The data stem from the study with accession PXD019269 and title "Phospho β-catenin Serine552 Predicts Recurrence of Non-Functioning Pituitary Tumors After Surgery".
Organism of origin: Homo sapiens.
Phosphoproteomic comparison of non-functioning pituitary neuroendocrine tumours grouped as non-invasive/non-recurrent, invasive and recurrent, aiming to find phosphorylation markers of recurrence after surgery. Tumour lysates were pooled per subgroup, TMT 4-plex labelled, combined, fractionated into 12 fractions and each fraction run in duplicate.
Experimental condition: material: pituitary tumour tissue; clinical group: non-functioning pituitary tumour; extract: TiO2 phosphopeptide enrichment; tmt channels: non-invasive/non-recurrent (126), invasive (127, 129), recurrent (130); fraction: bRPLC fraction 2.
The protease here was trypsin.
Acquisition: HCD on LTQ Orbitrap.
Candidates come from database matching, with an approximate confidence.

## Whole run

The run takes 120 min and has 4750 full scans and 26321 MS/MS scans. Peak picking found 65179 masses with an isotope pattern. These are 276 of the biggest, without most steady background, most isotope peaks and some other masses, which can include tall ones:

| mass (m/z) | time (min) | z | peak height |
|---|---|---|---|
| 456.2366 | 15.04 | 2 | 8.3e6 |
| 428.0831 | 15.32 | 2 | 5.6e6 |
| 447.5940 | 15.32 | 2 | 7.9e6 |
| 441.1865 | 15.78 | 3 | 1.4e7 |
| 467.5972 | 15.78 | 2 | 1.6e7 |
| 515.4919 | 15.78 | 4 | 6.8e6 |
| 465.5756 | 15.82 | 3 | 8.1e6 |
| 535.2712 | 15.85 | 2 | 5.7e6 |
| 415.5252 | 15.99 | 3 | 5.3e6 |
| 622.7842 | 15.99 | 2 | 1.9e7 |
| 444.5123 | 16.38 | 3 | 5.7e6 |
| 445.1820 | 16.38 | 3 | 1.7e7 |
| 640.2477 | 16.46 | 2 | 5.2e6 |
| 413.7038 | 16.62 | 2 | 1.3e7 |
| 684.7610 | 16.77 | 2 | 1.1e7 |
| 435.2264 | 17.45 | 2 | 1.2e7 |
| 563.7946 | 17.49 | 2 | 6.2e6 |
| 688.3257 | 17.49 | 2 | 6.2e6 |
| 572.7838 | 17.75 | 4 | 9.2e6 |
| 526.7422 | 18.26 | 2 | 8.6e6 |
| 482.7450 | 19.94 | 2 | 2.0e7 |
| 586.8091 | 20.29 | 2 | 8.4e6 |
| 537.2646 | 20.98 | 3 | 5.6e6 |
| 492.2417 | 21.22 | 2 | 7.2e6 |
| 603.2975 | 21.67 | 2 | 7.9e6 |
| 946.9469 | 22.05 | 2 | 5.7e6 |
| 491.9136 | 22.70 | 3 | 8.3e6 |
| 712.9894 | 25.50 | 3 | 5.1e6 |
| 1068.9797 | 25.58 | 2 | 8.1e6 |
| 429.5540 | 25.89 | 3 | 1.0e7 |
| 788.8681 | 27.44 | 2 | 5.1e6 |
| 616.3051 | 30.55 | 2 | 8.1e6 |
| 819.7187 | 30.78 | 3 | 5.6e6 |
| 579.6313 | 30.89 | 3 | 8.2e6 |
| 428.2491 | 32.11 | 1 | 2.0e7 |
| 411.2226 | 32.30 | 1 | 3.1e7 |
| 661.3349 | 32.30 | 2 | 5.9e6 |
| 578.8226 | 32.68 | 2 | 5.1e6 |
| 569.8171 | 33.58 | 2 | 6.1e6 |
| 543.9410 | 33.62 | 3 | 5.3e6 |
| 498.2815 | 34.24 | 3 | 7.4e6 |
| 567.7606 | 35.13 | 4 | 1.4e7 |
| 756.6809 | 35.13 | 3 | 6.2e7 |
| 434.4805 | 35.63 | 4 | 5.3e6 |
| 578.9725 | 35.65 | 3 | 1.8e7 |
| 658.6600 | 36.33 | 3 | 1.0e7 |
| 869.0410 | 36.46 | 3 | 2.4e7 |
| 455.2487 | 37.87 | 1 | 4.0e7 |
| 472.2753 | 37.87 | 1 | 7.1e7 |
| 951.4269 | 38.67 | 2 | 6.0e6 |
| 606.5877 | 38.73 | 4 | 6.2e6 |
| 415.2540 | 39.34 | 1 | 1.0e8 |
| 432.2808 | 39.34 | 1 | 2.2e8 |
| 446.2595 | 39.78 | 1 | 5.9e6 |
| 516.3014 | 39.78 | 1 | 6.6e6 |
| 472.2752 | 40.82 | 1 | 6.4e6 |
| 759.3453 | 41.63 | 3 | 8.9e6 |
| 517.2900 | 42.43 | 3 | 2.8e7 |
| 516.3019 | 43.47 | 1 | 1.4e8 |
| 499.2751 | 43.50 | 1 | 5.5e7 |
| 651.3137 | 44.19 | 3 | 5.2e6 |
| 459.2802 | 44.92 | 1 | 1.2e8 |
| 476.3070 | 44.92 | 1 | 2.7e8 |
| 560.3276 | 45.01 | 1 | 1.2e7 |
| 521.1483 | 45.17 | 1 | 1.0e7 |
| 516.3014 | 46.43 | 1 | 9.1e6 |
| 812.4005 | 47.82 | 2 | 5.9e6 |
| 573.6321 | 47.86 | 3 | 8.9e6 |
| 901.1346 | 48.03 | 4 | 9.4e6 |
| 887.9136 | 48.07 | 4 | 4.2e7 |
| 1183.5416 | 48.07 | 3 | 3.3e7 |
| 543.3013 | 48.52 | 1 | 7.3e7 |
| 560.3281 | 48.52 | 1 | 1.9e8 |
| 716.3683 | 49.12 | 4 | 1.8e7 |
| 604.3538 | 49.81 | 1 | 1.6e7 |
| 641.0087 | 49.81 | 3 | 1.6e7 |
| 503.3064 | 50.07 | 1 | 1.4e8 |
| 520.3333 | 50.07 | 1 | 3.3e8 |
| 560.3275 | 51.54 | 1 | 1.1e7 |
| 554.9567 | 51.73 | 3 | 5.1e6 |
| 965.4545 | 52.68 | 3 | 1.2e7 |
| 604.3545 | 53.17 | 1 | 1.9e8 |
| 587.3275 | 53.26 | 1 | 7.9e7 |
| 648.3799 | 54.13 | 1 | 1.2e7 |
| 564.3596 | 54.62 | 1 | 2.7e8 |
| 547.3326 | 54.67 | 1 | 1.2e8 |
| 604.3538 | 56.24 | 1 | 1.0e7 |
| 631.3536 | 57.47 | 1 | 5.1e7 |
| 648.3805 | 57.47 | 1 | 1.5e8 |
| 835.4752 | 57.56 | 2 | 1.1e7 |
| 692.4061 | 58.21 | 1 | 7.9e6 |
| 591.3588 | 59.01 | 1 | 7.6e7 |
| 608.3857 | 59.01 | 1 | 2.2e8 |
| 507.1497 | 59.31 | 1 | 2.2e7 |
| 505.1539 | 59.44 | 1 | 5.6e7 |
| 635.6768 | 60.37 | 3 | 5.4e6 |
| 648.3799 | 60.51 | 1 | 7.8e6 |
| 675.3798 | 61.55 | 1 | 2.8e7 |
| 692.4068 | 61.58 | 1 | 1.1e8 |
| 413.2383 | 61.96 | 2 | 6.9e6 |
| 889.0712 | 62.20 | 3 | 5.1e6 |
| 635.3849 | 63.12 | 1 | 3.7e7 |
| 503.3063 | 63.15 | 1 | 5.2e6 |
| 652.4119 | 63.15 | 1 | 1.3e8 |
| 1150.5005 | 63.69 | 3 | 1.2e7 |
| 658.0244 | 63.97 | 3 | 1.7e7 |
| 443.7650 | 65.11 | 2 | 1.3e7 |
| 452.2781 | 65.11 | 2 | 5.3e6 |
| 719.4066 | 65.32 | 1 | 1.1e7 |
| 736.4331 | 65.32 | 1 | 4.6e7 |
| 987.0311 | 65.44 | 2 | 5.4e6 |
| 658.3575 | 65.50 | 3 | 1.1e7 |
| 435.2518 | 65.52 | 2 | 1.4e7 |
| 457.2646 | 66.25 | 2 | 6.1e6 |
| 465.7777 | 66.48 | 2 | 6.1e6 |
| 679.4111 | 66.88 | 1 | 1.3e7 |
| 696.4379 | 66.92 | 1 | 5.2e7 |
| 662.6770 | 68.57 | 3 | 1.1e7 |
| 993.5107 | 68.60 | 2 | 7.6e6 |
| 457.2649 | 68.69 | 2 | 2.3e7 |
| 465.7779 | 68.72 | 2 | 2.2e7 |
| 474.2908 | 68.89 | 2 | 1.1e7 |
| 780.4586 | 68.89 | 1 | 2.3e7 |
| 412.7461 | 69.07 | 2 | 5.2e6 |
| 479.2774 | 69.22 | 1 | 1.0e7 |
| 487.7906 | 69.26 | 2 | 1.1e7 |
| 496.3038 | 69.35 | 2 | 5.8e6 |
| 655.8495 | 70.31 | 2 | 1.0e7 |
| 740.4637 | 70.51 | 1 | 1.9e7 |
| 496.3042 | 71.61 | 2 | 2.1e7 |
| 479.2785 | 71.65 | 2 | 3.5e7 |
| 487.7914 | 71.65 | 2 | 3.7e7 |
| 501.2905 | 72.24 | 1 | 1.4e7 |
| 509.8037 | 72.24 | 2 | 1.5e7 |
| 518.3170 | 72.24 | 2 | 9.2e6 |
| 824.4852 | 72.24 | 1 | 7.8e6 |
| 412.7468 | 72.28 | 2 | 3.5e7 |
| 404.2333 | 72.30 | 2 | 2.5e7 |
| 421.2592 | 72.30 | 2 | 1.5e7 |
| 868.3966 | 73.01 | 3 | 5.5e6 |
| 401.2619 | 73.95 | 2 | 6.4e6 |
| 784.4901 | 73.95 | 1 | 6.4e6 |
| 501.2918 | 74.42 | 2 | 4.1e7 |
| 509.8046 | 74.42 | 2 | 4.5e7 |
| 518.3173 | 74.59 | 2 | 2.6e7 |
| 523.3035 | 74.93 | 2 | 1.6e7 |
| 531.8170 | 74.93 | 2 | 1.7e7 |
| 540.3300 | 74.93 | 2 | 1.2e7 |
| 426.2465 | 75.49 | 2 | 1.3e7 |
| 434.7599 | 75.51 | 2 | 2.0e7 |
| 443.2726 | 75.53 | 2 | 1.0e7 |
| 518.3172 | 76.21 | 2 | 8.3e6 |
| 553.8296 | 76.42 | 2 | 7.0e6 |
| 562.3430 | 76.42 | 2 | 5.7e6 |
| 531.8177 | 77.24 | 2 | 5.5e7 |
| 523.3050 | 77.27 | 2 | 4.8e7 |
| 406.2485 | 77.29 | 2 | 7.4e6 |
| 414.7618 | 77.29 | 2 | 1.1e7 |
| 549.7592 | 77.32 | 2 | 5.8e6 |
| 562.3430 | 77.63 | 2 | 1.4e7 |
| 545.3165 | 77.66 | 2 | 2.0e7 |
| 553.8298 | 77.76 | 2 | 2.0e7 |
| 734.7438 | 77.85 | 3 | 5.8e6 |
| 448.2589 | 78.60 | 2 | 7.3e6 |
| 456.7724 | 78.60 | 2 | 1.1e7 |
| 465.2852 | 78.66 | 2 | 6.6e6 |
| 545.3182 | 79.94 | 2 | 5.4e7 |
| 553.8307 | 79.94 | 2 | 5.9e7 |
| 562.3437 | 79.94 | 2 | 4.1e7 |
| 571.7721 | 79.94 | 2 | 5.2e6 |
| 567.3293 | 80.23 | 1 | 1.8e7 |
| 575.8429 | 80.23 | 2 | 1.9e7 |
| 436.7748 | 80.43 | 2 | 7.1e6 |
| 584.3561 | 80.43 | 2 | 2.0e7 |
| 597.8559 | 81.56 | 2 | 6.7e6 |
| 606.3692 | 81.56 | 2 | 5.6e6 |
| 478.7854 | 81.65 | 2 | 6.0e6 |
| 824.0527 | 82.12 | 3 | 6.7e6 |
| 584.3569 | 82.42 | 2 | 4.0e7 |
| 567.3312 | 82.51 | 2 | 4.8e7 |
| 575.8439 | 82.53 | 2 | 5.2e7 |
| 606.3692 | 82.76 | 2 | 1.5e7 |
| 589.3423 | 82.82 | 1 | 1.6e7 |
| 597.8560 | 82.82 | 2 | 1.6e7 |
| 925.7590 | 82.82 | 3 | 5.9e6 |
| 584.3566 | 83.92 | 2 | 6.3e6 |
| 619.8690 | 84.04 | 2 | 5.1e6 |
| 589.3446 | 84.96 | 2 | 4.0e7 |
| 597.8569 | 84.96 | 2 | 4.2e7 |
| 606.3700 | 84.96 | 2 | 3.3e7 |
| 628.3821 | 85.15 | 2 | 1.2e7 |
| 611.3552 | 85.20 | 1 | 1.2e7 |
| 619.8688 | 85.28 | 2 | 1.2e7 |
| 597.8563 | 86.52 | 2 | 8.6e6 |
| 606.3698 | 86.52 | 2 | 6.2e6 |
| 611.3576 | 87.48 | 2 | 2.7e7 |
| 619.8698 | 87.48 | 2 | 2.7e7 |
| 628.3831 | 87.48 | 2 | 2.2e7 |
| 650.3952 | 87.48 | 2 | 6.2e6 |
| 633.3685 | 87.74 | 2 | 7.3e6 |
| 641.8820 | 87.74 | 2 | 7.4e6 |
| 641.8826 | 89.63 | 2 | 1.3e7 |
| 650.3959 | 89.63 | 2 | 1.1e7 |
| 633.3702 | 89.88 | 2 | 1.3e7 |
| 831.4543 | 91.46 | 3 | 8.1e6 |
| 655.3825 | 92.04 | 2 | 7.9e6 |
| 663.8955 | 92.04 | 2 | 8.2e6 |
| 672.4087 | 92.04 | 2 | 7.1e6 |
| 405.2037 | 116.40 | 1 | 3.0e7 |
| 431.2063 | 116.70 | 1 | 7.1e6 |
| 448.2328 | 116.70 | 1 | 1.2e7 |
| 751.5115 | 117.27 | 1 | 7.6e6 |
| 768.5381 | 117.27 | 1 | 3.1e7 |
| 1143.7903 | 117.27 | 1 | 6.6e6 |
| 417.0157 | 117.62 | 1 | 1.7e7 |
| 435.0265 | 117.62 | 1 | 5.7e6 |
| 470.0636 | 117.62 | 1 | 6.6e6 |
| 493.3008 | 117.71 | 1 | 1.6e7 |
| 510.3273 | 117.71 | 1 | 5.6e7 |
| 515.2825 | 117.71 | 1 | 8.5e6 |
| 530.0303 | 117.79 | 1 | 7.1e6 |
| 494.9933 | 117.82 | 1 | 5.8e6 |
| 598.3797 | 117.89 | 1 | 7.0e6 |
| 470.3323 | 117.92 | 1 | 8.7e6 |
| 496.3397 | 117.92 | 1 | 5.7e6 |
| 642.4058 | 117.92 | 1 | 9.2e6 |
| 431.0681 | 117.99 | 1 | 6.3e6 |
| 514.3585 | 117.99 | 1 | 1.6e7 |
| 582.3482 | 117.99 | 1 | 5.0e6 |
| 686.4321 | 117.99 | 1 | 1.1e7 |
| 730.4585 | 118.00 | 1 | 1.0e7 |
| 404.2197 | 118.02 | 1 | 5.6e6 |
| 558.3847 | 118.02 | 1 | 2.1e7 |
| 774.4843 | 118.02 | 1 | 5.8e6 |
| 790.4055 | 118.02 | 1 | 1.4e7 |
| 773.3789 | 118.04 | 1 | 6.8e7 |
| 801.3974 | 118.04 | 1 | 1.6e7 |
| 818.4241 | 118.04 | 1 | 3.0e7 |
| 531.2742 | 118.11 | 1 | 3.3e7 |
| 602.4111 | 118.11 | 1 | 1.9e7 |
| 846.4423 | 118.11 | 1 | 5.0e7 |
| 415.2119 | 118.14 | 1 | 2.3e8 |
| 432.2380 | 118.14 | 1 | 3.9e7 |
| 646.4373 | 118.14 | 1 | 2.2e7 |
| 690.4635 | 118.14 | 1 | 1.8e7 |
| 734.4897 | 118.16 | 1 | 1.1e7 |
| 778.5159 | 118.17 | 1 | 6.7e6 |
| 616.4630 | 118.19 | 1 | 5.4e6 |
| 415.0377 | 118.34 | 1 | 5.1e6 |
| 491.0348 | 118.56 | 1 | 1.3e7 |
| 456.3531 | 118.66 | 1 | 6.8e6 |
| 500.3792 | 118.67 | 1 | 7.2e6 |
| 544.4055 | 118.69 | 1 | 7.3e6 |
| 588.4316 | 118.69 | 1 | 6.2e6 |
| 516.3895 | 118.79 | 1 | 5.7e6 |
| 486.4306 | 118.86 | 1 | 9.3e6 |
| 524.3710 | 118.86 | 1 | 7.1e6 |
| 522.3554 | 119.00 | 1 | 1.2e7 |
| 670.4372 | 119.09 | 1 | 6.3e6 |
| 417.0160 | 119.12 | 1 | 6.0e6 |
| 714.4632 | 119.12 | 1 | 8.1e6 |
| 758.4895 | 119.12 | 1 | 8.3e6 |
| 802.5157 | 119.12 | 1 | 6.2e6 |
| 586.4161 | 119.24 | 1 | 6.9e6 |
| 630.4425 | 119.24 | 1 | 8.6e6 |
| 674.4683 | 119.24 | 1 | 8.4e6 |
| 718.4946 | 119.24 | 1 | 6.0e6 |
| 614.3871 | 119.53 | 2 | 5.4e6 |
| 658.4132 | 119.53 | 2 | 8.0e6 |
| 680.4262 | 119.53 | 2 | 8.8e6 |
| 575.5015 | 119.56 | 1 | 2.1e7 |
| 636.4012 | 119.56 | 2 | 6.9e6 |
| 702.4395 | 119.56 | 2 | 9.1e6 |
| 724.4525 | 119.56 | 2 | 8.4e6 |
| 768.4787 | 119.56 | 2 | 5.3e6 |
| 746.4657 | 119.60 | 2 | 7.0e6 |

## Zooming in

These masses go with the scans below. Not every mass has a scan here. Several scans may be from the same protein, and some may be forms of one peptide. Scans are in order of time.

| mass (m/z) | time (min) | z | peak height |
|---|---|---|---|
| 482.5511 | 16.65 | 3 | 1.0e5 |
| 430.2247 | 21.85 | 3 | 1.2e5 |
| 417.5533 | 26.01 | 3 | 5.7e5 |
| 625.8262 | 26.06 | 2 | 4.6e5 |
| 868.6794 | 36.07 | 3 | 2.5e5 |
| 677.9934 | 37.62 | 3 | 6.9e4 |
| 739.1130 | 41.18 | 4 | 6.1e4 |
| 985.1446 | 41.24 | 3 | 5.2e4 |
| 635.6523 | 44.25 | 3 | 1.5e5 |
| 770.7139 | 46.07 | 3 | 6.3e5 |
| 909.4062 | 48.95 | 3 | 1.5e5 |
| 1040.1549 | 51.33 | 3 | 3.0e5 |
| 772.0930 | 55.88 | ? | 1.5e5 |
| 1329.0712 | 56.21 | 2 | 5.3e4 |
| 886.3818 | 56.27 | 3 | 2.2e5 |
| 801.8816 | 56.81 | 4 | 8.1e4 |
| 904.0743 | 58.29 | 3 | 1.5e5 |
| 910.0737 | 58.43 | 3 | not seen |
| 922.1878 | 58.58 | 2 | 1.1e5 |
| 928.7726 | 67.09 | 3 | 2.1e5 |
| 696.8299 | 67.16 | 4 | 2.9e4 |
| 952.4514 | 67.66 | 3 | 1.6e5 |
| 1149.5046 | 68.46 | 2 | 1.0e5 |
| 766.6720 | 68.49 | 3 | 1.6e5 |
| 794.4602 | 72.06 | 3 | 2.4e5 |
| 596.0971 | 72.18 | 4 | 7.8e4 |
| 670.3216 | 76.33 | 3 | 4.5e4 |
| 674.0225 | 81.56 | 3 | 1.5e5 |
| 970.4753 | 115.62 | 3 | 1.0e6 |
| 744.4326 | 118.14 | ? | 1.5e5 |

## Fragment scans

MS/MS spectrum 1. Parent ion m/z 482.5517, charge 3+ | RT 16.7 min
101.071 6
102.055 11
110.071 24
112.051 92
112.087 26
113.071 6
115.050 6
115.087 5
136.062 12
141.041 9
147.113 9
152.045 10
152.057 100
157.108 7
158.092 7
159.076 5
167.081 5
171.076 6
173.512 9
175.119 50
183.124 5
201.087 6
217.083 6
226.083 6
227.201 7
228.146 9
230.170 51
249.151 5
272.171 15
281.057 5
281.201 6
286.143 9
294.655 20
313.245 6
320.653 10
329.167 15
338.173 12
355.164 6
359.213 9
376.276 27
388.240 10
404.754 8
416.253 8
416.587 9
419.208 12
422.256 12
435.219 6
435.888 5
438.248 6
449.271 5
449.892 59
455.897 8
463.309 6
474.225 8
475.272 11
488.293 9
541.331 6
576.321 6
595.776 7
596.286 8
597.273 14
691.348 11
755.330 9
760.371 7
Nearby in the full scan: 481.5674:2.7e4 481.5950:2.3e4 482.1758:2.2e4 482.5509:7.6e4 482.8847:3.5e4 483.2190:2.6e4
Annotation: prec-H3PO4^3+ 449.892, intact tag 230.170, y1 175.119, immonium R-NH3 112.087, y4^2+ 294.655, y5-H3PO4^2+ 329.167, b3 475.272, b5 691.348, b2 388.240, y4-NH3^2+ 286.143, y3-NH3 474.225, b6-H3PO4 760.371, y1-NH3 158.092, y1-H2O 157.108, b4 576.321
Peptide: [TMT6plex]-GTSTDS[Phospho]PC[Carbamidomethyl]RR [firm]

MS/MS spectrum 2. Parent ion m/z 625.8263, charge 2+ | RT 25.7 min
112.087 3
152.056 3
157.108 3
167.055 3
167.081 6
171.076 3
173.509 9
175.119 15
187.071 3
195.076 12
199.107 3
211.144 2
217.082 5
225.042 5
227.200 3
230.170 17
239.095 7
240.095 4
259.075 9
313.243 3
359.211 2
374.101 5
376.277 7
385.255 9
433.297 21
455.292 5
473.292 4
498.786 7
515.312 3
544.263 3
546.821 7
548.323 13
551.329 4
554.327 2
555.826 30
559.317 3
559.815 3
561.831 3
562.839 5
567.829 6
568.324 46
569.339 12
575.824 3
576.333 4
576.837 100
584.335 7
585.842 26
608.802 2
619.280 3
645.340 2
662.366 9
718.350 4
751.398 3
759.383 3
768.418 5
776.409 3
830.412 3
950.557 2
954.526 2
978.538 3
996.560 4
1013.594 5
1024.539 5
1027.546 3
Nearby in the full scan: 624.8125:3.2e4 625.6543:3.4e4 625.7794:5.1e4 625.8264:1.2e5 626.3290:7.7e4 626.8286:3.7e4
Annotation: prec-H3PO4^2+ 576.837, intact tag 230.170, y1 175.119, y5 569.339, y3 385.255, b3-H3PO4 584.335, b5-H3PO4 768.418, y5-H2O 551.329, immonium R-NH3 112.087, b2 515.312, y1-H2O 157.108, b1 359.211
Peptide: [TMT6plex]-ERS[Phospho]PSPLR [good]

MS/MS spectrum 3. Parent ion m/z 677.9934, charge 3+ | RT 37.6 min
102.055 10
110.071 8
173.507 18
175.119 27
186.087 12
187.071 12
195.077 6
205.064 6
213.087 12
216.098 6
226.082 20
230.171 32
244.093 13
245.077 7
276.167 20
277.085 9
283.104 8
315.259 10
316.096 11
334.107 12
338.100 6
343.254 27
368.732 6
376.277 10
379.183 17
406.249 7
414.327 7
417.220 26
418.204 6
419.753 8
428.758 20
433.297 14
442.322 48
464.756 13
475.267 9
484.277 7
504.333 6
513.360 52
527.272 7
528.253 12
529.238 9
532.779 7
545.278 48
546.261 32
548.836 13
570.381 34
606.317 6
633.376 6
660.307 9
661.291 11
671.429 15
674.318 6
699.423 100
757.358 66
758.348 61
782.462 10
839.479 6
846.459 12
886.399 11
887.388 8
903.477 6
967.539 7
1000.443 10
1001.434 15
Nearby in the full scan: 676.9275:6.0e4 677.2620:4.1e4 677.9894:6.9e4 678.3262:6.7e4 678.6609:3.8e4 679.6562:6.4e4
Annotation: b5 699.423, y7 757.358, b3 513.360, y5 545.278, b2 442.322, b4 570.381, intact tag 230.171, b1 343.254, y1 175.119, y4 417.220, y7^2+ 379.183, a5 671.429, y9 1001.434, int QN[Deamidated] 244.093, y5-NH3 528.253, int GQ 186.087, int PD 213.087, int GEM[Oxidation] 334.107, int GE 187.071, b6 846.459, int GEM[Oxidation]-H2O 316.096, y8 886.399, immonium E 102.055, b6-CH4SO 782.462, a1 315.259, y6 660.307, int EM[Oxidation] 277.085, b8-CH4SO 967.539, a2 414.327, int N[Deamidated]E 245.077, int QN[Deamidated]-CO 216.098, int M[Oxidation]G 205.064, b7-CH4SO 839.479, b7 903.477
Peptide: [TMT6plex]-LVAGEM[Oxidation]GQN[Deamidated]EPDQGGQR [tentative]; else [TMT6plex]-LVAGEM[Oxidation]GQNEPDQGGQR picked at isotope +1 [speculative]; else [TMT6plex]-LVAGEM[Oxidation]GQ[Deamidated]NEPDQGGQR [speculative]

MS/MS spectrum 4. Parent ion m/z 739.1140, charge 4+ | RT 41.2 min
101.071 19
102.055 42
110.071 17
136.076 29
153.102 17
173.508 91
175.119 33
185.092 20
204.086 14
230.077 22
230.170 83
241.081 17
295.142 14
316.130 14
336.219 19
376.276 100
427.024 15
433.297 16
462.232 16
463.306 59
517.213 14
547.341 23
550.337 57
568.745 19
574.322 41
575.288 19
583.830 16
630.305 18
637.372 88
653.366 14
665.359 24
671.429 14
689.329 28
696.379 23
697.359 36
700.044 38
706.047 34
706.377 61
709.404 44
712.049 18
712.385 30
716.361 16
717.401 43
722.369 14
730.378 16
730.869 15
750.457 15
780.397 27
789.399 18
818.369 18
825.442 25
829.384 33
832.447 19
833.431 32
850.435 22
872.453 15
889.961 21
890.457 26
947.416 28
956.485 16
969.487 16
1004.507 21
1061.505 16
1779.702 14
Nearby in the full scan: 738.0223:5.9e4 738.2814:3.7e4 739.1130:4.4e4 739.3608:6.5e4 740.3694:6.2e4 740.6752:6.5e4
Annotation: y1 376.276, intact tag 230.170, y8^2+ 717.401, immonium E 102.055, b4 689.329, b6 947.416, y11^2+ M+1 890.457, y10^2+ 825.442, y11^2+ 889.961, b3 575.288, immonium Q 101.071, b5 818.369, y7^2+ 653.366
Peptide: [TMT6plex]-SEENEEPMETDQNAK[TMT6plex]EEEK[TMT6plex] [good]

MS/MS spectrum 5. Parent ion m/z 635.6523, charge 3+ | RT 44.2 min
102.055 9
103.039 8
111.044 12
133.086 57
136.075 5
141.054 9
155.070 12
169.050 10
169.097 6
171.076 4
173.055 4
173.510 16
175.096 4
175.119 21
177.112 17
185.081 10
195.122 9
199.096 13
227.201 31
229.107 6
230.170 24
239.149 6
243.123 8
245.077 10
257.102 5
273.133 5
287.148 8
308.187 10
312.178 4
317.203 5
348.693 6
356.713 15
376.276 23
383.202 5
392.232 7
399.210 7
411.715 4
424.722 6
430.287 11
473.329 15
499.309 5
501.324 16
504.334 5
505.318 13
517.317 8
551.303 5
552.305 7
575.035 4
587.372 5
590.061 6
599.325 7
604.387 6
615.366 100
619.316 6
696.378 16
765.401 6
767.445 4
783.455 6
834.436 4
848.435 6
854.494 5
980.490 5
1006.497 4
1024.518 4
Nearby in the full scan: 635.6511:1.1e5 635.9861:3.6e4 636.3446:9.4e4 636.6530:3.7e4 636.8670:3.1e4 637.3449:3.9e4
Annotation: b4 615.366, intact tag 230.170, y1 175.119, y6 696.378, b3 501.324, a3 473.329, b2 430.287, y3 399.210, y5 599.325, y7-H3PO4 765.401, y6^2+ 348.693, b6 783.455, a4 587.372, b1 317.203, y7-H3PO4^2+ 383.202, b7 854.494, y2 312.178, y10-H3PO4 1024.518
Peptide: [TMT6plex]-SIANPAASTS[Phospho]PSLSHR [firm]

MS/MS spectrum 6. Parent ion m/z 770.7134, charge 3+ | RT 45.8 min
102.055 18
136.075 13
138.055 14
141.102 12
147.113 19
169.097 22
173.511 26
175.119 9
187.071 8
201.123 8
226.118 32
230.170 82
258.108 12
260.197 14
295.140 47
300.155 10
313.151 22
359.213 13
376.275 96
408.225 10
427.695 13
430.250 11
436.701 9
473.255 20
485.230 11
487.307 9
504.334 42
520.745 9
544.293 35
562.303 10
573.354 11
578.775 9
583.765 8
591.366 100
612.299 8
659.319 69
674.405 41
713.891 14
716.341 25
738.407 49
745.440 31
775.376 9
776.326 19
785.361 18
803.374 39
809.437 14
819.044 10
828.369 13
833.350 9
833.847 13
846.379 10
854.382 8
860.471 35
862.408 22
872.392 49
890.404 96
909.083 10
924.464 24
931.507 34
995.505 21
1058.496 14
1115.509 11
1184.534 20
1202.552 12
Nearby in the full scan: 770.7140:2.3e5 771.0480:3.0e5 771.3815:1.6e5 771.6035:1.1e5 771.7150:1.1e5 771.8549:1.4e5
Annotation: y3 591.366, b7 890.404, y1 376.275, intact tag 230.170, b4 659.319, y4 738.407, b7-H2O 872.392, y2 504.334, y4-CH4SO 674.405, b6 803.374, b3 544.293, y6-CH4SO 860.471, y7-CH4SO 931.507, int PAG 226.118, y5-CH4SO 745.440, b5 716.341, y6 924.464, int SPAG 313.151, int PA 169.097, a7 862.408, y7 995.505, b11-H2O 1184.534, b6-H2O 785.361, immonium E 102.055, b9 1058.496, y5 809.437, b1 359.213, int PA-CO 141.102, int ADA 258.108, b11 1202.552, b10 1115.509, b2 430.250, y3-H2O 573.354, int LAD 300.155, a6 775.376, y2-NH3 487.307, int SL 201.123, int AD 187.071
Peptide: [TMT6plex]-EANN[Deamidated]GSSPAGSLADAM[Oxidation]SQK[TMT6plex] [firm]

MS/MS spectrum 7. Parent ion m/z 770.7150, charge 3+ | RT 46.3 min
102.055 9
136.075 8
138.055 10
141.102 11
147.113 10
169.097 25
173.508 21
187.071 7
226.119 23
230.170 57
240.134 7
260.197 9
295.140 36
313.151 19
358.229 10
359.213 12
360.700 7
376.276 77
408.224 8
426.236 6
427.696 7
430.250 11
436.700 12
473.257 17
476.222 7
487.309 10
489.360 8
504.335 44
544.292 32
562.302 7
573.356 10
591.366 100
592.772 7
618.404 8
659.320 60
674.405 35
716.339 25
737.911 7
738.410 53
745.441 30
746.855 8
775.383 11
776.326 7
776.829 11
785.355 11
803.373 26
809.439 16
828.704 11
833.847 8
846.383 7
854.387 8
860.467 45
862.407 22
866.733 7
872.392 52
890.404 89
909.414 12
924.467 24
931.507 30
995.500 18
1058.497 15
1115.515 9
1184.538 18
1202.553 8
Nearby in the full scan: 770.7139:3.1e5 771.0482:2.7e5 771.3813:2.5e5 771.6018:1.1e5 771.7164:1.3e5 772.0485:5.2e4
Same precursor as scan 6. Shared peaks include scan 6's b10, b11, y1, y2, y3, y5, y6 and y7.
Annotation: y3 591.366, b7 890.404, y1 376.276, b4 659.320, intact tag 230.170, b7-H2O 872.392, y6-CH4SO 860.467, y2 504.335, y4-CH4SO 674.405, b3 544.292, y7-CH4SO 931.507, y5-CH4SO 745.441, b6 803.373, int PA 169.097, b5 716.339, y6 924.467, int PAG 226.119, a7 862.407, int SPAG 313.151, b11-H2O 1184.538, y7 995.500, y5 809.439, b9 1058.497, b1 359.213, a6 775.383, b2 430.250, int PA-CO 141.102, y3-H2O 573.356, y2-NH3 487.309, b10 1115.515, immonium E 102.055, b11 1202.553, y4-H2O^2+ 360.700, int AD 187.071, int PAGSL 426.236
Peptide: [TMT6plex]-EANN[Deamidated]GSSPAGSLADAM[Oxidation]SQK[TMT6plex] [firm]

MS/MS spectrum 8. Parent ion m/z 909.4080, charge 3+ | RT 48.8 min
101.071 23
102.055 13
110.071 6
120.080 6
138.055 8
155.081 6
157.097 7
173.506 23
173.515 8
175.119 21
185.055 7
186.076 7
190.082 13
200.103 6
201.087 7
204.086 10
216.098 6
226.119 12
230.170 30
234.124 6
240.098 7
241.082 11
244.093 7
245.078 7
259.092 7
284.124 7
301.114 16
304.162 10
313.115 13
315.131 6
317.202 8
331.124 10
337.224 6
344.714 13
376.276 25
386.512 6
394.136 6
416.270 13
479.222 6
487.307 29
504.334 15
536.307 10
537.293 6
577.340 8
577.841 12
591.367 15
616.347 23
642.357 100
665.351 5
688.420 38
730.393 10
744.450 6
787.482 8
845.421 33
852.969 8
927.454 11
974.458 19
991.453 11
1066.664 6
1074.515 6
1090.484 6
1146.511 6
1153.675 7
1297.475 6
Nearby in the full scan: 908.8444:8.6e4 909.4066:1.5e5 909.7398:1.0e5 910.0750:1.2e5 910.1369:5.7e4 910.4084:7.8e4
Annotation: y5 642.357, b6 845.421, intact tag 230.170, b3 487.307, b4 616.347, immonium Q 101.071, y1 175.119, b7 974.458, int N[Deamidated]GQ 301.114, b2 416.270, immonium E 102.055, y8-CH4SO 927.454, y8 991.453, y2 304.162, b5 730.393, b1 317.202, immonium F 120.080, int AEN 315.131, b9 1146.511, y9-CH4SO 1074.515
Peptide: [TMT6plex]-SVAENDEN[Deamidated]GQAENFSM[Oxidation]DPQLER [good]

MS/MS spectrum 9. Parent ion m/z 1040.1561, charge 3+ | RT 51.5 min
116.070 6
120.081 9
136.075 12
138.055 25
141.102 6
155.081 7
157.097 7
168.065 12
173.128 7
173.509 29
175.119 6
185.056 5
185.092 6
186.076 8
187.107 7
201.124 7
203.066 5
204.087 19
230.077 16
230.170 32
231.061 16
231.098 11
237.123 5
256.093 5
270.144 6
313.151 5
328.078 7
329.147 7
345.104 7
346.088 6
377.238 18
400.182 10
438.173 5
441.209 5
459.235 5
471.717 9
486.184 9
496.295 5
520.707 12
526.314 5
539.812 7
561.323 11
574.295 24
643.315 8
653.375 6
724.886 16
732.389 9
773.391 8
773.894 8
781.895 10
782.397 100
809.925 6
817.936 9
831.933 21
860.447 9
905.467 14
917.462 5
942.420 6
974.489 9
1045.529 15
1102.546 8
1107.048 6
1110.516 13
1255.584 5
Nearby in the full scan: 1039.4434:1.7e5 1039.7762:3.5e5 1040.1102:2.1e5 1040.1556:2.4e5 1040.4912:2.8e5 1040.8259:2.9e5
Annotation: b11^2+ 782.397, intact tag 230.170, y5 574.295, b12^2+ 831.933, b10^2+ 724.886, b13^2+ 905.467, y11-H3PO4 1110.516, y9^2+ 520.707, int PSSQ 400.182, int PGTDD 486.184, y9-H3PO4^2+ 471.717, immonium F 120.081, b11-H2O^2+ M+1 773.894, b11-H2O^2+ 773.391, y6-H3PO4 643.315, b6^2+ 539.812, int SSPG 329.147, y1 175.119, y9-H3PO4 942.420, int TPA 270.144, y4-H2O 459.235, b5^2+ 496.295
Peptide: [TMT6plex]-SK[TMT6plex]ETSSPGTDDVFTPAPSDS[Phospho]PSSQR [good]

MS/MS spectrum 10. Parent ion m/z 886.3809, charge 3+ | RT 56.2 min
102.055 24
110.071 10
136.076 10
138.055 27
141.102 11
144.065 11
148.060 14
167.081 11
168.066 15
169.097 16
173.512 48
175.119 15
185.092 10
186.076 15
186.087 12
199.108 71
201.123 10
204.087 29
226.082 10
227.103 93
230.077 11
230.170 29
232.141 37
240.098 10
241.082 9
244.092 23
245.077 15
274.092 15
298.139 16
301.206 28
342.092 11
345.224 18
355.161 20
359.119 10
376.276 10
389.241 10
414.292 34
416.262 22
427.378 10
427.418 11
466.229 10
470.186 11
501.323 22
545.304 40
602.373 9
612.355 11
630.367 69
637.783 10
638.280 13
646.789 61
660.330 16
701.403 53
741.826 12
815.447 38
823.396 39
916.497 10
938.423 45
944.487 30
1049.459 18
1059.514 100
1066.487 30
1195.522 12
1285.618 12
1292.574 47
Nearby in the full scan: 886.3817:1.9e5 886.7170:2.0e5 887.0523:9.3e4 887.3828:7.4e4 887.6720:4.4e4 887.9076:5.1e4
Annotation: b8 1059.514, b4 630.367, b5 701.403, y5 545.304, b6 815.447, y2 232.141, b2 414.292, b7 944.487, intact tag 230.170, b1 301.206, immonium E 102.055, y4 416.262, b3 501.323, int PEQ 355.161, y3 345.224, y6 660.330, y1 175.119, b10 1285.618, b4-H2O 612.355, int PEQD 470.186, int NED 359.119, immonium Y 136.076, a7 916.497, a4 602.373
Peptide: [TMT6plex]-AISEANEDPEPEQDY[Phospho]DEALGR [good]

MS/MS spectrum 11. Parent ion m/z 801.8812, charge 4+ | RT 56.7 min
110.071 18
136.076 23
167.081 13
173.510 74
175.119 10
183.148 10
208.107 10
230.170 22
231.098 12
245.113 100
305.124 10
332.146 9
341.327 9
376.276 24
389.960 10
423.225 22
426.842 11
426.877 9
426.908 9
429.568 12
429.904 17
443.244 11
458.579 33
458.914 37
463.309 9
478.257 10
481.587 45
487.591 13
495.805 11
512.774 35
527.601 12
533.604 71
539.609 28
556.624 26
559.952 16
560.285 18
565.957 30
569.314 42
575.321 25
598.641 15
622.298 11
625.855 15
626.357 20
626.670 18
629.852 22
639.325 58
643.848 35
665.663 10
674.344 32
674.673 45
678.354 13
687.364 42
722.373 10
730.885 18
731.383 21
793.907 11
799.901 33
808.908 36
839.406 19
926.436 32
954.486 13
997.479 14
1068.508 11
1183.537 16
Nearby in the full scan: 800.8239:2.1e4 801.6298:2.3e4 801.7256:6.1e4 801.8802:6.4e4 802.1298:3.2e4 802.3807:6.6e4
Annotation: y5 639.325, b8^2+ 687.364, b8^3+ M+1 458.914, b11-H3PO4^2+ 808.908, b7^2+ 643.848, b8^3+ 458.579, y8 926.436, b6^2+ 575.321, immonium Y 136.076, intact tag 230.170, int PPID 423.225, b9^2+ M+1 731.383, y7 839.406, b9^2+ 730.885, immonium H 110.071, b7^3+ M+1 429.904, y11 1183.537, y9 997.479, b9^3+ 487.591, b8-H2O^2+ 678.354, b7^3+ 429.568, y5-NH3 622.298, y10 1068.508, b9-NH3^2+ 722.373, y1 175.119
Peptide: [TMT6plex]-EK[TMT6plex]TATC[Carbamidomethyl]HSSSS[Phospho]PPIDAASAEPYGFR [fair]; else [TMT6plex]-EK[TMT6plex]TATC[Carbamidomethyl]HSSS[Phospho]SPPIDAASAEPYGFR [speculative]

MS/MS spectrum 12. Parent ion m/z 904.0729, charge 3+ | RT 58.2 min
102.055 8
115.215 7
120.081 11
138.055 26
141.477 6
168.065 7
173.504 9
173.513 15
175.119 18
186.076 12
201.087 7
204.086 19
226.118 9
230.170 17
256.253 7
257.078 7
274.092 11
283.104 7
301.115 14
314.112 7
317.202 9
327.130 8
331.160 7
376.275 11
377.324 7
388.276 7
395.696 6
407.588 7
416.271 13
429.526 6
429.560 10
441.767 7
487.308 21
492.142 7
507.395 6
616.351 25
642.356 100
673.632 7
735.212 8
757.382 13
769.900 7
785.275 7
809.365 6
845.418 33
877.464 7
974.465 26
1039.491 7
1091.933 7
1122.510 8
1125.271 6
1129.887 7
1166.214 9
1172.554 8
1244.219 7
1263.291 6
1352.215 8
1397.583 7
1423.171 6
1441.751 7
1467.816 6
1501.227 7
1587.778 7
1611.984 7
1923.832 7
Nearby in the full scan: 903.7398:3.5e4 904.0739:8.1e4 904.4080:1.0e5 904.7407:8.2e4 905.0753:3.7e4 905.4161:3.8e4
Compared with scan 8, this peptide measures about 16.01 Da lighter. Recurring here: scan 8's b1, b2, b3, b4, b6, b7, y1 and y5.
Annotation: y5 642.356, b6 845.418, b7 974.465, b4 616.351, b3 487.308, y1 175.119, intact tag 230.170, int N[Deamidated]GQ 301.115, y6 757.382, b2 416.271, immonium F 120.081, b1 317.202, immonium E 102.055, a2 388.276
Peptide: [TMT6plex]-SVAENDEN[Deamidated]GQAENFSMDPQLER [fair]; else [TMT6plex]-SVAENDENGQAEN[Deamidated]FSMDPQLER [speculative]; else [TMT6plex]-SVAENDENGQ[Deamidated]AENFSMDPQLER [speculative]

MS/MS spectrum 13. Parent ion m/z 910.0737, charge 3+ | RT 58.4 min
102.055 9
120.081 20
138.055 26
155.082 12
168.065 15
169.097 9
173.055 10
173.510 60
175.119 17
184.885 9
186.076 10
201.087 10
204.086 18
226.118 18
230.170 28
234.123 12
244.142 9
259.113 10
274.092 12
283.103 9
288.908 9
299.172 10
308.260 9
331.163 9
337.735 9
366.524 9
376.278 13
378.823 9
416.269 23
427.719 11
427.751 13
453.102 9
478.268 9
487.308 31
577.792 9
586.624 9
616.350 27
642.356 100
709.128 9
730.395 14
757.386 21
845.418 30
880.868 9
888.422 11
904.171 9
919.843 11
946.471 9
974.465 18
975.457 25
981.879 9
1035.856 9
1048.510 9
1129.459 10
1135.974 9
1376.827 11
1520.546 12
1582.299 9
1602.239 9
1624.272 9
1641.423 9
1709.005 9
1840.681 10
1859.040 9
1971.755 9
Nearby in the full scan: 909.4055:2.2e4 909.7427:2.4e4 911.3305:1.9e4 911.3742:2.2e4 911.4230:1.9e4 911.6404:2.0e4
Annotation: y5 642.356, b3 487.308, b6 845.418, intact tag 230.170, b4 616.350, b2 416.269, y6 757.386, immonium F 120.081, b7 974.465, y1 175.119, b5 730.395, a7 946.471, immonium E 102.055
Peptide: [TMT6plex]-SVAENDEN[Deamidated]GQAENFSM[Oxidation]DPQLER picked at isotope +2 [fair]; else [TMT6plex]-SVAENDENGQAEN[Deamidated]FSM[Oxidation]DPQLER picked at isotope +2 [speculative]; else [TMT6plex]-SVAENDENGQ[Deamidated]AENFSM[Oxidation]DPQLER picked at isotope +2 [speculative]

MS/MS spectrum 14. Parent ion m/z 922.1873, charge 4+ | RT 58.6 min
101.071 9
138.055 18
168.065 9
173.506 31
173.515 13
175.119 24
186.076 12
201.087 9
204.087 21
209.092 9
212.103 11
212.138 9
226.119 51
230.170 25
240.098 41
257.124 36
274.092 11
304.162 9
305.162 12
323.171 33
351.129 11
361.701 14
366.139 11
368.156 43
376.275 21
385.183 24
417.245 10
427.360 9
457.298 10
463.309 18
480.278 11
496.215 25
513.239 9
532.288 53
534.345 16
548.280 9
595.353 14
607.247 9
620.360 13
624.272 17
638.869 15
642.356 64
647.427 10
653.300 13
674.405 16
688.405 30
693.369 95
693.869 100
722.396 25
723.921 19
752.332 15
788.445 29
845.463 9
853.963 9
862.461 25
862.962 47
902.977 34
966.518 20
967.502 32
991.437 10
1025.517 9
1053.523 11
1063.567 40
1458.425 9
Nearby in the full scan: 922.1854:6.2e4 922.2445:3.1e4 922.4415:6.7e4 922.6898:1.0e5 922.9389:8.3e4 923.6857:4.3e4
Compared with scan 8, the neutral mass is about 959.52 Da heavier. Recurring here: that scan's y1, y2 and y5.
Annotation: y5 642.356, int GQA 257.124, b13^2+ 902.977, b14^2+ 967.502, b9^2+ 688.405, b11^2+ 788.445, intact tag 230.170, y1 175.119, b10^2+ 723.921, b8^2+ 638.869, b7^2+ 595.353, b4 620.360, b16^2+ 1053.523, y3 417.245, b3 457.298, immonium Q 101.071, y2 304.162, b12^2+ 845.463
Peptide: [TMT6plex]-AGVYPDK[TMT6plex]SVAENDEN[Deamidated]GQAENFSM[Oxidation]DPQLER [good]

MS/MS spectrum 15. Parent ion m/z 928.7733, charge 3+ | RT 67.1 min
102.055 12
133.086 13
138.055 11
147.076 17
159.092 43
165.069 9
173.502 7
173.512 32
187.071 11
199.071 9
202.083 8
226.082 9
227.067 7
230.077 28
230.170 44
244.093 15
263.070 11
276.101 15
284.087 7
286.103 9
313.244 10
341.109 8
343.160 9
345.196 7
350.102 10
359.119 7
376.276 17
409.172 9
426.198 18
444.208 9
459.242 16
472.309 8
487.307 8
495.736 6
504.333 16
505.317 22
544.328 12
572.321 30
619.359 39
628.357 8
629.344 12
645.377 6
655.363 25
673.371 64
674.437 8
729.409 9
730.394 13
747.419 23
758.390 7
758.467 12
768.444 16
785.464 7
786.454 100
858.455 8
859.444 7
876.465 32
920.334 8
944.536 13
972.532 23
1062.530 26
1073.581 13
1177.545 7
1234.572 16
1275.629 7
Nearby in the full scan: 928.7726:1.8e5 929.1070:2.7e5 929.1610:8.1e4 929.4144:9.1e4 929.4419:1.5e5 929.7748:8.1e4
Annotation: b5 786.454, b4 673.371, intact tag 230.170, immonium W 159.092, y3 619.359, y5 876.465, b3 572.321, int GDG 230.077, y7 1062.530, b4-H2O 655.363, y4 747.419, b6 972.532, y2 505.317, b2 459.242, b5-H2O 768.444, y9 1234.572, int M[Oxidation]Q 276.101, y4-NH3 730.394, a6 944.536, b7 1073.581, immonium E 102.055, a3 544.328, int GE 187.071, int DM[Oxidation] 263.070, int SDM[Oxidation] 350.102, y4-H2O 729.409, int NK[TMT6plex] 472.309, y5-H2O 858.455, y2-H2O 487.307, y8 1177.545, int GDGE 359.119, b9 1275.629, b1 345.196, a4 645.377
Peptide: [TMT6plex]-DNLTLWTSDM[Oxidation]QGDGEEQNK[TMT6plex]E [firm]

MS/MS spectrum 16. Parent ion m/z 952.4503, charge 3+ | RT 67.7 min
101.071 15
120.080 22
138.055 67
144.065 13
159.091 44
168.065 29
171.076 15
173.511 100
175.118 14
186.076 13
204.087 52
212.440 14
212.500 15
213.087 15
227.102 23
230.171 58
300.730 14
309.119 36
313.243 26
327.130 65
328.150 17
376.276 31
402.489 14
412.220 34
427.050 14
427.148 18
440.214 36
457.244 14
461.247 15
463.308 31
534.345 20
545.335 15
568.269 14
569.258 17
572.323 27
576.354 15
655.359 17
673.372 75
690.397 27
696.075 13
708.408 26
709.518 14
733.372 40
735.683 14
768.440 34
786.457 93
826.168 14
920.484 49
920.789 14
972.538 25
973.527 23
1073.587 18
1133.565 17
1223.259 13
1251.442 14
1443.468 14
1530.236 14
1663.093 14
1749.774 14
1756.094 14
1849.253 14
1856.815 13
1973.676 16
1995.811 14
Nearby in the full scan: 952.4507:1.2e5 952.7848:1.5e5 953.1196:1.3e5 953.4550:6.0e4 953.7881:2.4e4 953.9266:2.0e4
Against scan 15, this peptide measures about 71.03 Da heavier. Shared peaks include that scan's b3, b4, b5, b6 and b7. Moved by the same mass: that scan's y2 to 576.354 (y3 here), y3 to 690.397 (y4 here), y7 to 1133.565 (y8 here).
Annotation: b5 786.457, b4 673.372, intact tag 230.171, immonium W 159.091, b5-H2O 768.440, b3 572.323, y4 690.397, b6 972.538, b7 1073.587, y8 1133.565, b4-H2O 655.359, immonium Q 101.071, y3 576.354
Peptide: [TMT6plex]-DNLTLWTSDM[Oxidation]QGDGEEQNK[TMT6plex]EA [good]

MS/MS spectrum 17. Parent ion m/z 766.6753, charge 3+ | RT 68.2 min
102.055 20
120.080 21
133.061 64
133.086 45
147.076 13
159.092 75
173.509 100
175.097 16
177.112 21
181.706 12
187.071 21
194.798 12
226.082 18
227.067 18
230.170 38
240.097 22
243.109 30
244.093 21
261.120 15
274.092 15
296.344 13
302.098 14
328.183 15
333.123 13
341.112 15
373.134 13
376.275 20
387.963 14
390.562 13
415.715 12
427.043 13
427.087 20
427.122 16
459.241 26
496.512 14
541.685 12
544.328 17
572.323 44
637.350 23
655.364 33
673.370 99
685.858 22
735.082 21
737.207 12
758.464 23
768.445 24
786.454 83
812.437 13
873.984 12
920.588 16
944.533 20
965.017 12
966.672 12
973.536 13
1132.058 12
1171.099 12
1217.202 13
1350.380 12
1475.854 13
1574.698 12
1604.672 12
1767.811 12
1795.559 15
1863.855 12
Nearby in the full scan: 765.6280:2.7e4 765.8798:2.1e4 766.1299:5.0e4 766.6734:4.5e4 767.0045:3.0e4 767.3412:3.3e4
Compared with scan 15, the neutral mass is about 486.29 Da lighter. Recurring here: scan 15's b2, b3, b4 and b5. Shifted by that mass: that scan's y3 to 133.061 (y1 here), y4 to 261.120 (y2 here).
Annotation: b4 673.370, b5 786.454, immonium W 159.092, y1 133.061, b3 572.323, intact tag 230.170, b4-H2O 655.364, y2-H2O 243.109, b2 459.241, b5-H2O 768.445, a5 758.464, y2-NH3 244.093, immonium E 102.055, a3 544.328, y2 261.120, int DGE 302.098, y3-NH3 373.134, int M[Oxidation]QG 333.123
Peptide: [TMT6plex]-DNLTLWTSDM[Oxidation]QGDGEEQN [good]

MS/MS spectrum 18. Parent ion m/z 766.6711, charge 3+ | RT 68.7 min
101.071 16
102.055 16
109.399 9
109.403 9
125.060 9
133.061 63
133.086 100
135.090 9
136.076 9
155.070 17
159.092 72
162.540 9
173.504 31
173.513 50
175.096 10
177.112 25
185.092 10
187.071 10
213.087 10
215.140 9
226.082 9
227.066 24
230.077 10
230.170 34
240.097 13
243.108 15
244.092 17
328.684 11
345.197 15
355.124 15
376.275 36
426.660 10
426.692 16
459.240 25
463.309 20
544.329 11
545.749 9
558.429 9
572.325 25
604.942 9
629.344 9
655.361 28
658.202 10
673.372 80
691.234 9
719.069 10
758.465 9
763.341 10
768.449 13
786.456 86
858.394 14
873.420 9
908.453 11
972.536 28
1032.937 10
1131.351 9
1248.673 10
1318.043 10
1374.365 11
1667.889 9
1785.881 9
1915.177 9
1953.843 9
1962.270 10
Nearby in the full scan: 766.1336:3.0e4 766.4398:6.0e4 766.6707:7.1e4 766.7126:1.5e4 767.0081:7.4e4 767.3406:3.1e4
The same precursor as scan 17. The peaks in common include that scan's b2, b3, b4, b5 and y1.
Annotation: b5 786.456, b4 673.372, immonium W 159.092, y1 133.061, intact tag 230.170, b6 972.536, b4-H2O 655.361, b3 572.325, b2 459.240, y2-NH3 244.092, immonium Q 101.071, immonium E 102.055, y2-H2O 243.108, b1 345.197, b5-H2O 768.449, a3 544.329, int GDG 230.077, a5 758.465
Peptide: [TMT6plex]-DNLTLWTSDM[Oxidation]QGDGEEQN [good]

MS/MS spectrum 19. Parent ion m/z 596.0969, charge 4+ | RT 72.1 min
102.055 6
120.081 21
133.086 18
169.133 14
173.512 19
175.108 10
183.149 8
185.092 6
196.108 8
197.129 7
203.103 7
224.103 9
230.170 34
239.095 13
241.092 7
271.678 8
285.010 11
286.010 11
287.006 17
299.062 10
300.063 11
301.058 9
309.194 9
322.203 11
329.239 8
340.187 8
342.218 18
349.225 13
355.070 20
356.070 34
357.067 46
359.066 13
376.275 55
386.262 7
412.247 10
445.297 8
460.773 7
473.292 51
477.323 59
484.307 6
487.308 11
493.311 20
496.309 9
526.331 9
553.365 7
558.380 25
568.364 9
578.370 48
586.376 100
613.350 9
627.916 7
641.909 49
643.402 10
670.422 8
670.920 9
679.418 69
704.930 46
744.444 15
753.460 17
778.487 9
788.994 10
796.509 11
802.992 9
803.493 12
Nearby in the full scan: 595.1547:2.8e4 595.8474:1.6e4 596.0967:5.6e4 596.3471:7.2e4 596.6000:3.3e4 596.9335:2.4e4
Annotation: b4 586.376, y4 679.418, y2 477.323, y1 376.275, b3 473.292, b8^2+ 641.909, y3 578.370, b10-H3PO4^2+ 704.930, intact tag 230.170, a4 558.380, b11-H3PO4^2+ 753.460, y10-H3PO4^2+ 744.444, int PV-CO 169.133, b12-H3PO4^2+ M+1 803.493, int EK[TMT6plex] 487.308, b6 796.509, int TT-CO 175.108, b4-H2O 568.364, b12-H3PO4^2+ 802.992, b9^2+ M+1 670.920, y5 778.487, b9^2+ 670.422, b1 329.239, int PLE 340.187, a3 445.297, b2 386.262, int PV 197.129, int TT 203.103, int TT-H2O 185.092, immonium E 102.055
Peptide: [TMT6plex]-VGSLPLEK[TMT6plex]GS[Phospho]PVTTTK[TMT6plex] [firm]

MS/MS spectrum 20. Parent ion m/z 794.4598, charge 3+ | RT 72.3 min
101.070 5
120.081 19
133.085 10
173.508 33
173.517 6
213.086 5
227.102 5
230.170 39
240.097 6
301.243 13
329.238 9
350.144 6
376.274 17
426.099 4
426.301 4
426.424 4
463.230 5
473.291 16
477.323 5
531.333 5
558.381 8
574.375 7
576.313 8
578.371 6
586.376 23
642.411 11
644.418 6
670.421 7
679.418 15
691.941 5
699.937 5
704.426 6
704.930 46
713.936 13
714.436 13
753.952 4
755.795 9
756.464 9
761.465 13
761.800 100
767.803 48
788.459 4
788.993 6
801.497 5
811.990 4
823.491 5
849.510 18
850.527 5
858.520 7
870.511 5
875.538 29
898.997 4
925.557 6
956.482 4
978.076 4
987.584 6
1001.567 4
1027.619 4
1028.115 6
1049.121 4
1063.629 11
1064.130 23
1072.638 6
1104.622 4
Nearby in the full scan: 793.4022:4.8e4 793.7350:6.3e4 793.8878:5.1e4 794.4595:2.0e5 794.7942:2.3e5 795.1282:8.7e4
The same neutral mass as scan 19, at another charge and at about the same time. Recurring here: that scan's b1, b3, b4, b9^2+, y1, y2, y3 and y4.
Annotation: prec-H3PO4^3+ 761.800, b10-H3PO4^2+ 704.930, intact tag 230.170, y6 875.538, b4 586.376, y12-H3PO4^2+ 849.510, y1 376.274, b3 473.291, y4 679.418, y5-NH3 761.465, a1 301.243, b1 329.238, a4 558.381, y6-NH3 858.520, b9^2+ 670.421, b7 925.557, y3 578.371, y2 477.323, prec-H2O^3+ 788.459, y15-H3PO4^2+ 978.076
Peptide: [TMT6plex]-VGSLPLEK[TMT6plex]GS[Phospho]PVTTTK[TMT6plex] [firm]

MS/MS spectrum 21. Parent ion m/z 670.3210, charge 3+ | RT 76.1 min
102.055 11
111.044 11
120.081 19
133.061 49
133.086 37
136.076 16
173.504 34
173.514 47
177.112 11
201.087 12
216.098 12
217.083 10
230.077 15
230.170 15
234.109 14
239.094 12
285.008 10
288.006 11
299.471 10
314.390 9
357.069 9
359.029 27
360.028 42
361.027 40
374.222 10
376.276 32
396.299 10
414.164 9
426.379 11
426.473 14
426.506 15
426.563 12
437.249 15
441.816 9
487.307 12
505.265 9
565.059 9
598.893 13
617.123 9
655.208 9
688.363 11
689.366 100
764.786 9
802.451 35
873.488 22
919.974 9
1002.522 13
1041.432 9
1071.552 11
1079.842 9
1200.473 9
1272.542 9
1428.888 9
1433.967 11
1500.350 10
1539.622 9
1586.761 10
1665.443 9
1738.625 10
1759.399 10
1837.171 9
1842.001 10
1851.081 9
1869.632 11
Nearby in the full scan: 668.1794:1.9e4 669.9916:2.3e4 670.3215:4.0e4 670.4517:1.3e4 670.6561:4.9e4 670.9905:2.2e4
Annotation: b5 689.366, y1 133.061, b6 802.451, b7 873.488, intact tag 230.170, y2 234.109, b8 1002.522, y2-H2O 216.098, b3 487.307, immonium E 102.055, b9-H2O 1071.552, y2-NH3 217.083, b2 374.222
Peptide: [TMT6plex]-SGLSDLAESLTNDNETN [firm]

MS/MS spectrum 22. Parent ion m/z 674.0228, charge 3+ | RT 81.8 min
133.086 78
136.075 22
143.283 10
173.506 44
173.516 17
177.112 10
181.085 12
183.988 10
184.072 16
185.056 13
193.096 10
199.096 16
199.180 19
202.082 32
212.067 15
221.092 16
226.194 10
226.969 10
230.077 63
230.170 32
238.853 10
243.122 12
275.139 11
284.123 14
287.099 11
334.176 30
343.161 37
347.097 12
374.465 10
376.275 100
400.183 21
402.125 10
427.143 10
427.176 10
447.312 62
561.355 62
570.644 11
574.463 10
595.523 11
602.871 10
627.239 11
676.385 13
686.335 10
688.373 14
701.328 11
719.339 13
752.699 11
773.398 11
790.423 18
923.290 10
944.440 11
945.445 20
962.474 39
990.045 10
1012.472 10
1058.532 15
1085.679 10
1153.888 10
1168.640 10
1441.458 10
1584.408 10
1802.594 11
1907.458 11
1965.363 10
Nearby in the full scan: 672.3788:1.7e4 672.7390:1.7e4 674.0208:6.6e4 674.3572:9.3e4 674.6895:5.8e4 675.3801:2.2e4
Annotation: y1 376.275, b2 230.077, y2 447.312, y3 561.355, y7 962.474, b3 343.161, intact tag 230.170, a2 202.082, int GYL 334.176, immonium Y 136.075, b4 400.183, y7-NH3 945.445, y5 790.423, int GY 221.092, b2-H2O 212.067, y8-NH3 1058.532, y4 676.385, b7 719.339, y5-NH3 773.398, b7-H2O 701.328, int GDN 287.099, int GY-CO 193.096, int GDND 402.125
Peptide: NDLGVGYLLIGDNDNAK[TMT6plex] [firm]

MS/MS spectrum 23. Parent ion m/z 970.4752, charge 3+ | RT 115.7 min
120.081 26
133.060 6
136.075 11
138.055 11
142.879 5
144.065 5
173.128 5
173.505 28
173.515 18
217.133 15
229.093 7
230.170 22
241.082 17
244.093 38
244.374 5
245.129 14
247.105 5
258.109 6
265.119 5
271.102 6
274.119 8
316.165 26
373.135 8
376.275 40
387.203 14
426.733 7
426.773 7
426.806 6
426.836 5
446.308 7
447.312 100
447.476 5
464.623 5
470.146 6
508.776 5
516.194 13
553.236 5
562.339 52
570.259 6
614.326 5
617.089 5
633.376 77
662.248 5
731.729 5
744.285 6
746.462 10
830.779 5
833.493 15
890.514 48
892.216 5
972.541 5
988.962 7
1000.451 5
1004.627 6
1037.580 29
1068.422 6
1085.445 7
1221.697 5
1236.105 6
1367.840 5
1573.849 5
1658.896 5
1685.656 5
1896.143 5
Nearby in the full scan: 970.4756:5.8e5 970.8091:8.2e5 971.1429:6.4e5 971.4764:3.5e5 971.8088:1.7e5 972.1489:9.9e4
Annotation: y2 447.312, y4 633.376, y3 562.339, y7 890.514, y1 376.275, int DQ 244.093, y8 1037.580, immonium F 120.081, int PFA 316.165, intact tag 230.170, b2-H2O 241.082, int PF-CO 217.133, y6 833.493, int PFAA 387.203, int PF 245.129, b4 516.194, y5 746.462, int DQE 373.135, b9 1085.445, int NN 229.093, int QE 258.109, b6 744.285, b9-NH3 1068.422, b1 144.065, y10 1221.697
Peptide: [Acetyl]-TDQENNNNISSNPFAALFGSLADAK[TMT6plex] [firm]

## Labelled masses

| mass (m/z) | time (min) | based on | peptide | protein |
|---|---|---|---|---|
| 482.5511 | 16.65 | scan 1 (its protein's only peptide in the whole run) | [TMT6plex]-GTSTDS[Phospho]PC[Carbamidomethyl]RR | MAPK8IP1 (rests on one peptide) |
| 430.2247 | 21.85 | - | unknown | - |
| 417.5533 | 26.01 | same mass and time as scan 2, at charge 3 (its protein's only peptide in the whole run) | [TMT6plex]-ERS[Phospho]PSPLR | CARHSP1 (rests on one peptide) |
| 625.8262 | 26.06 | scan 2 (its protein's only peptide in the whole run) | [TMT6plex]-ERS[Phospho]PSPLR | CARHSP1 (rests on one peptide) |
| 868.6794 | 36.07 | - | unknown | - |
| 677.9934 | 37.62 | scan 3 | [TMT6plex]-LVAGEM[Oxidation]GQN[Deamidated]EPDQGGQR (modification uncertain) | HSD17B10 |
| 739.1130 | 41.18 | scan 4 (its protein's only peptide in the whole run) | [TMT6plex]-SEENEEPMETDQNAK[TMT6plex]EEEK[TMT6plex] | HSPA4 (rests on one peptide) |
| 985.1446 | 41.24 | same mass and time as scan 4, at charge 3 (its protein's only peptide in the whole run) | [TMT6plex]-SEENEEPMETDQNAK[TMT6plex]EEEK[TMT6plex] | HSPA4 (rests on one peptide) |
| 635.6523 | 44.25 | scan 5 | [TMT6plex]-SIANPAASTS[Phospho]PSLSHR | MAP1B |
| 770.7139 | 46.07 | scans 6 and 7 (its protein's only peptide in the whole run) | [TMT6plex]-EANN[Deamidated]GSSPAGSLADAM[Oxidation]SQK[TMT6plex] | STAT5B (rests on one peptide) |
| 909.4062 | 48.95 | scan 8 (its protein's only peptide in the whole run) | [TMT6plex]-SVAENDEN[Deamidated]GQAENFSM[Oxidation]DPQLER | DNM3 (rests on one peptide) |
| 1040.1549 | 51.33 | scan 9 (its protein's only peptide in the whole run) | [TMT6plex]-SK[TMT6plex]ETSSPGTDDVFTPAPSDS[Phospho]PSSQR | SLC9A1 (rests on one peptide) |
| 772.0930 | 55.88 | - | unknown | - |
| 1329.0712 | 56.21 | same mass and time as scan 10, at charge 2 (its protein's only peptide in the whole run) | [TMT6plex]-AISEANEDPEPEQDY[Phospho]DEALGR | POMGNT1 (rests on one peptide) |
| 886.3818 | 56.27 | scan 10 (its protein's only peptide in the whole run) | [TMT6plex]-AISEANEDPEPEQDY[Phospho]DEALGR | POMGNT1 (rests on one peptide) |
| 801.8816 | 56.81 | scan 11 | [TMT6plex]-EK[TMT6plex]TATC[Carbamidomethyl]HSSSS[Phospho]PPIDAASAEPYGFR (site uncertain) | MAP1B |
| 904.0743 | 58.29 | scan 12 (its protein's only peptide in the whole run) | [TMT6plex]-SVAENDEN[Deamidated]GQAENFSMDPQLER (uncertain) | DNM3 (rests on one peptide) |
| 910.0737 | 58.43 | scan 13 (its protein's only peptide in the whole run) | [TMT6plex]-SVAENDEN[Deamidated]GQAENFSM[Oxidation]DPQLER picked at isotope +2 (uncertain) | DNM3 (rests on one peptide) |
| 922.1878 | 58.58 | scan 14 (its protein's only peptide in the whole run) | [TMT6plex]-AGVYPDK[TMT6plex]SVAENDEN[Deamidated]GQAENFSM[Oxidation]DPQLER | DNM3 (rests on one peptide) |
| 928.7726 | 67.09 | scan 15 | [TMT6plex]-DNLTLWTSDM[Oxidation]QGDGEEQNK[TMT6plex]E | YWHAE |
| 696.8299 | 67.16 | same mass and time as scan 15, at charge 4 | [TMT6plex]-DNLTLWTSDM[Oxidation]QGDGEEQNK[TMT6plex]E | YWHAE |
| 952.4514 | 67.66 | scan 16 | [TMT6plex]-DNLTLWTSDM[Oxidation]QGDGEEQNK[TMT6plex]EA | YWHAE |
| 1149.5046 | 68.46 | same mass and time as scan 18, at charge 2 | [TMT6plex]-DNLTLWTSDM[Oxidation]QGDGEEQN | YWHAE |
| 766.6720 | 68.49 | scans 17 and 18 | [TMT6plex]-DNLTLWTSDM[Oxidation]QGDGEEQN | YWHAE |
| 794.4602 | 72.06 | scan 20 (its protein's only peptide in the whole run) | [TMT6plex]-VGSLPLEK[TMT6plex]GS[Phospho]PVTTTK[TMT6plex] | GPRIN1 (rests on one peptide) |
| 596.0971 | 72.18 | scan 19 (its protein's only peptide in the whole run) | [TMT6plex]-VGSLPLEK[TMT6plex]GS[Phospho]PVTTTK[TMT6plex] | GPRIN1 (rests on one peptide) |
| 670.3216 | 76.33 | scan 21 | [TMT6plex]-SGLSDLAESLTNDNETN | THOC1 |
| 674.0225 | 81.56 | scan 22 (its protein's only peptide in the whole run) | NDLGVGYLLIGDNDNAK[TMT6plex] | ASPH (rests on one peptide) |
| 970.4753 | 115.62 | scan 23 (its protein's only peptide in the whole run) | [Acetyl]-TDQENNNNISSNPFAALFGSLADAK[TMT6plex] | UBE4A (rests on one peptide) |
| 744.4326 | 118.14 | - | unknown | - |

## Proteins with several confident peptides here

- Scans 5 and 11: 2 peptides of Microtubule-associated protein 1B (MAP1B, P46821). These scans cover residues 16-31 and 1809-1833 of its 2468 residues.
- Scans 8, 12, 13 and 14: 2 peptides of Dynamin-3 (DNM3, Q9UQ16). These scans cover residues 629-657 of its 869 residues.
- Scans 15, 16, 17 and 18: 3 peptides of 14-3-3 protein epsilon (YWHAE, P62258). These scans cover residues 226-246 of its 255 residues.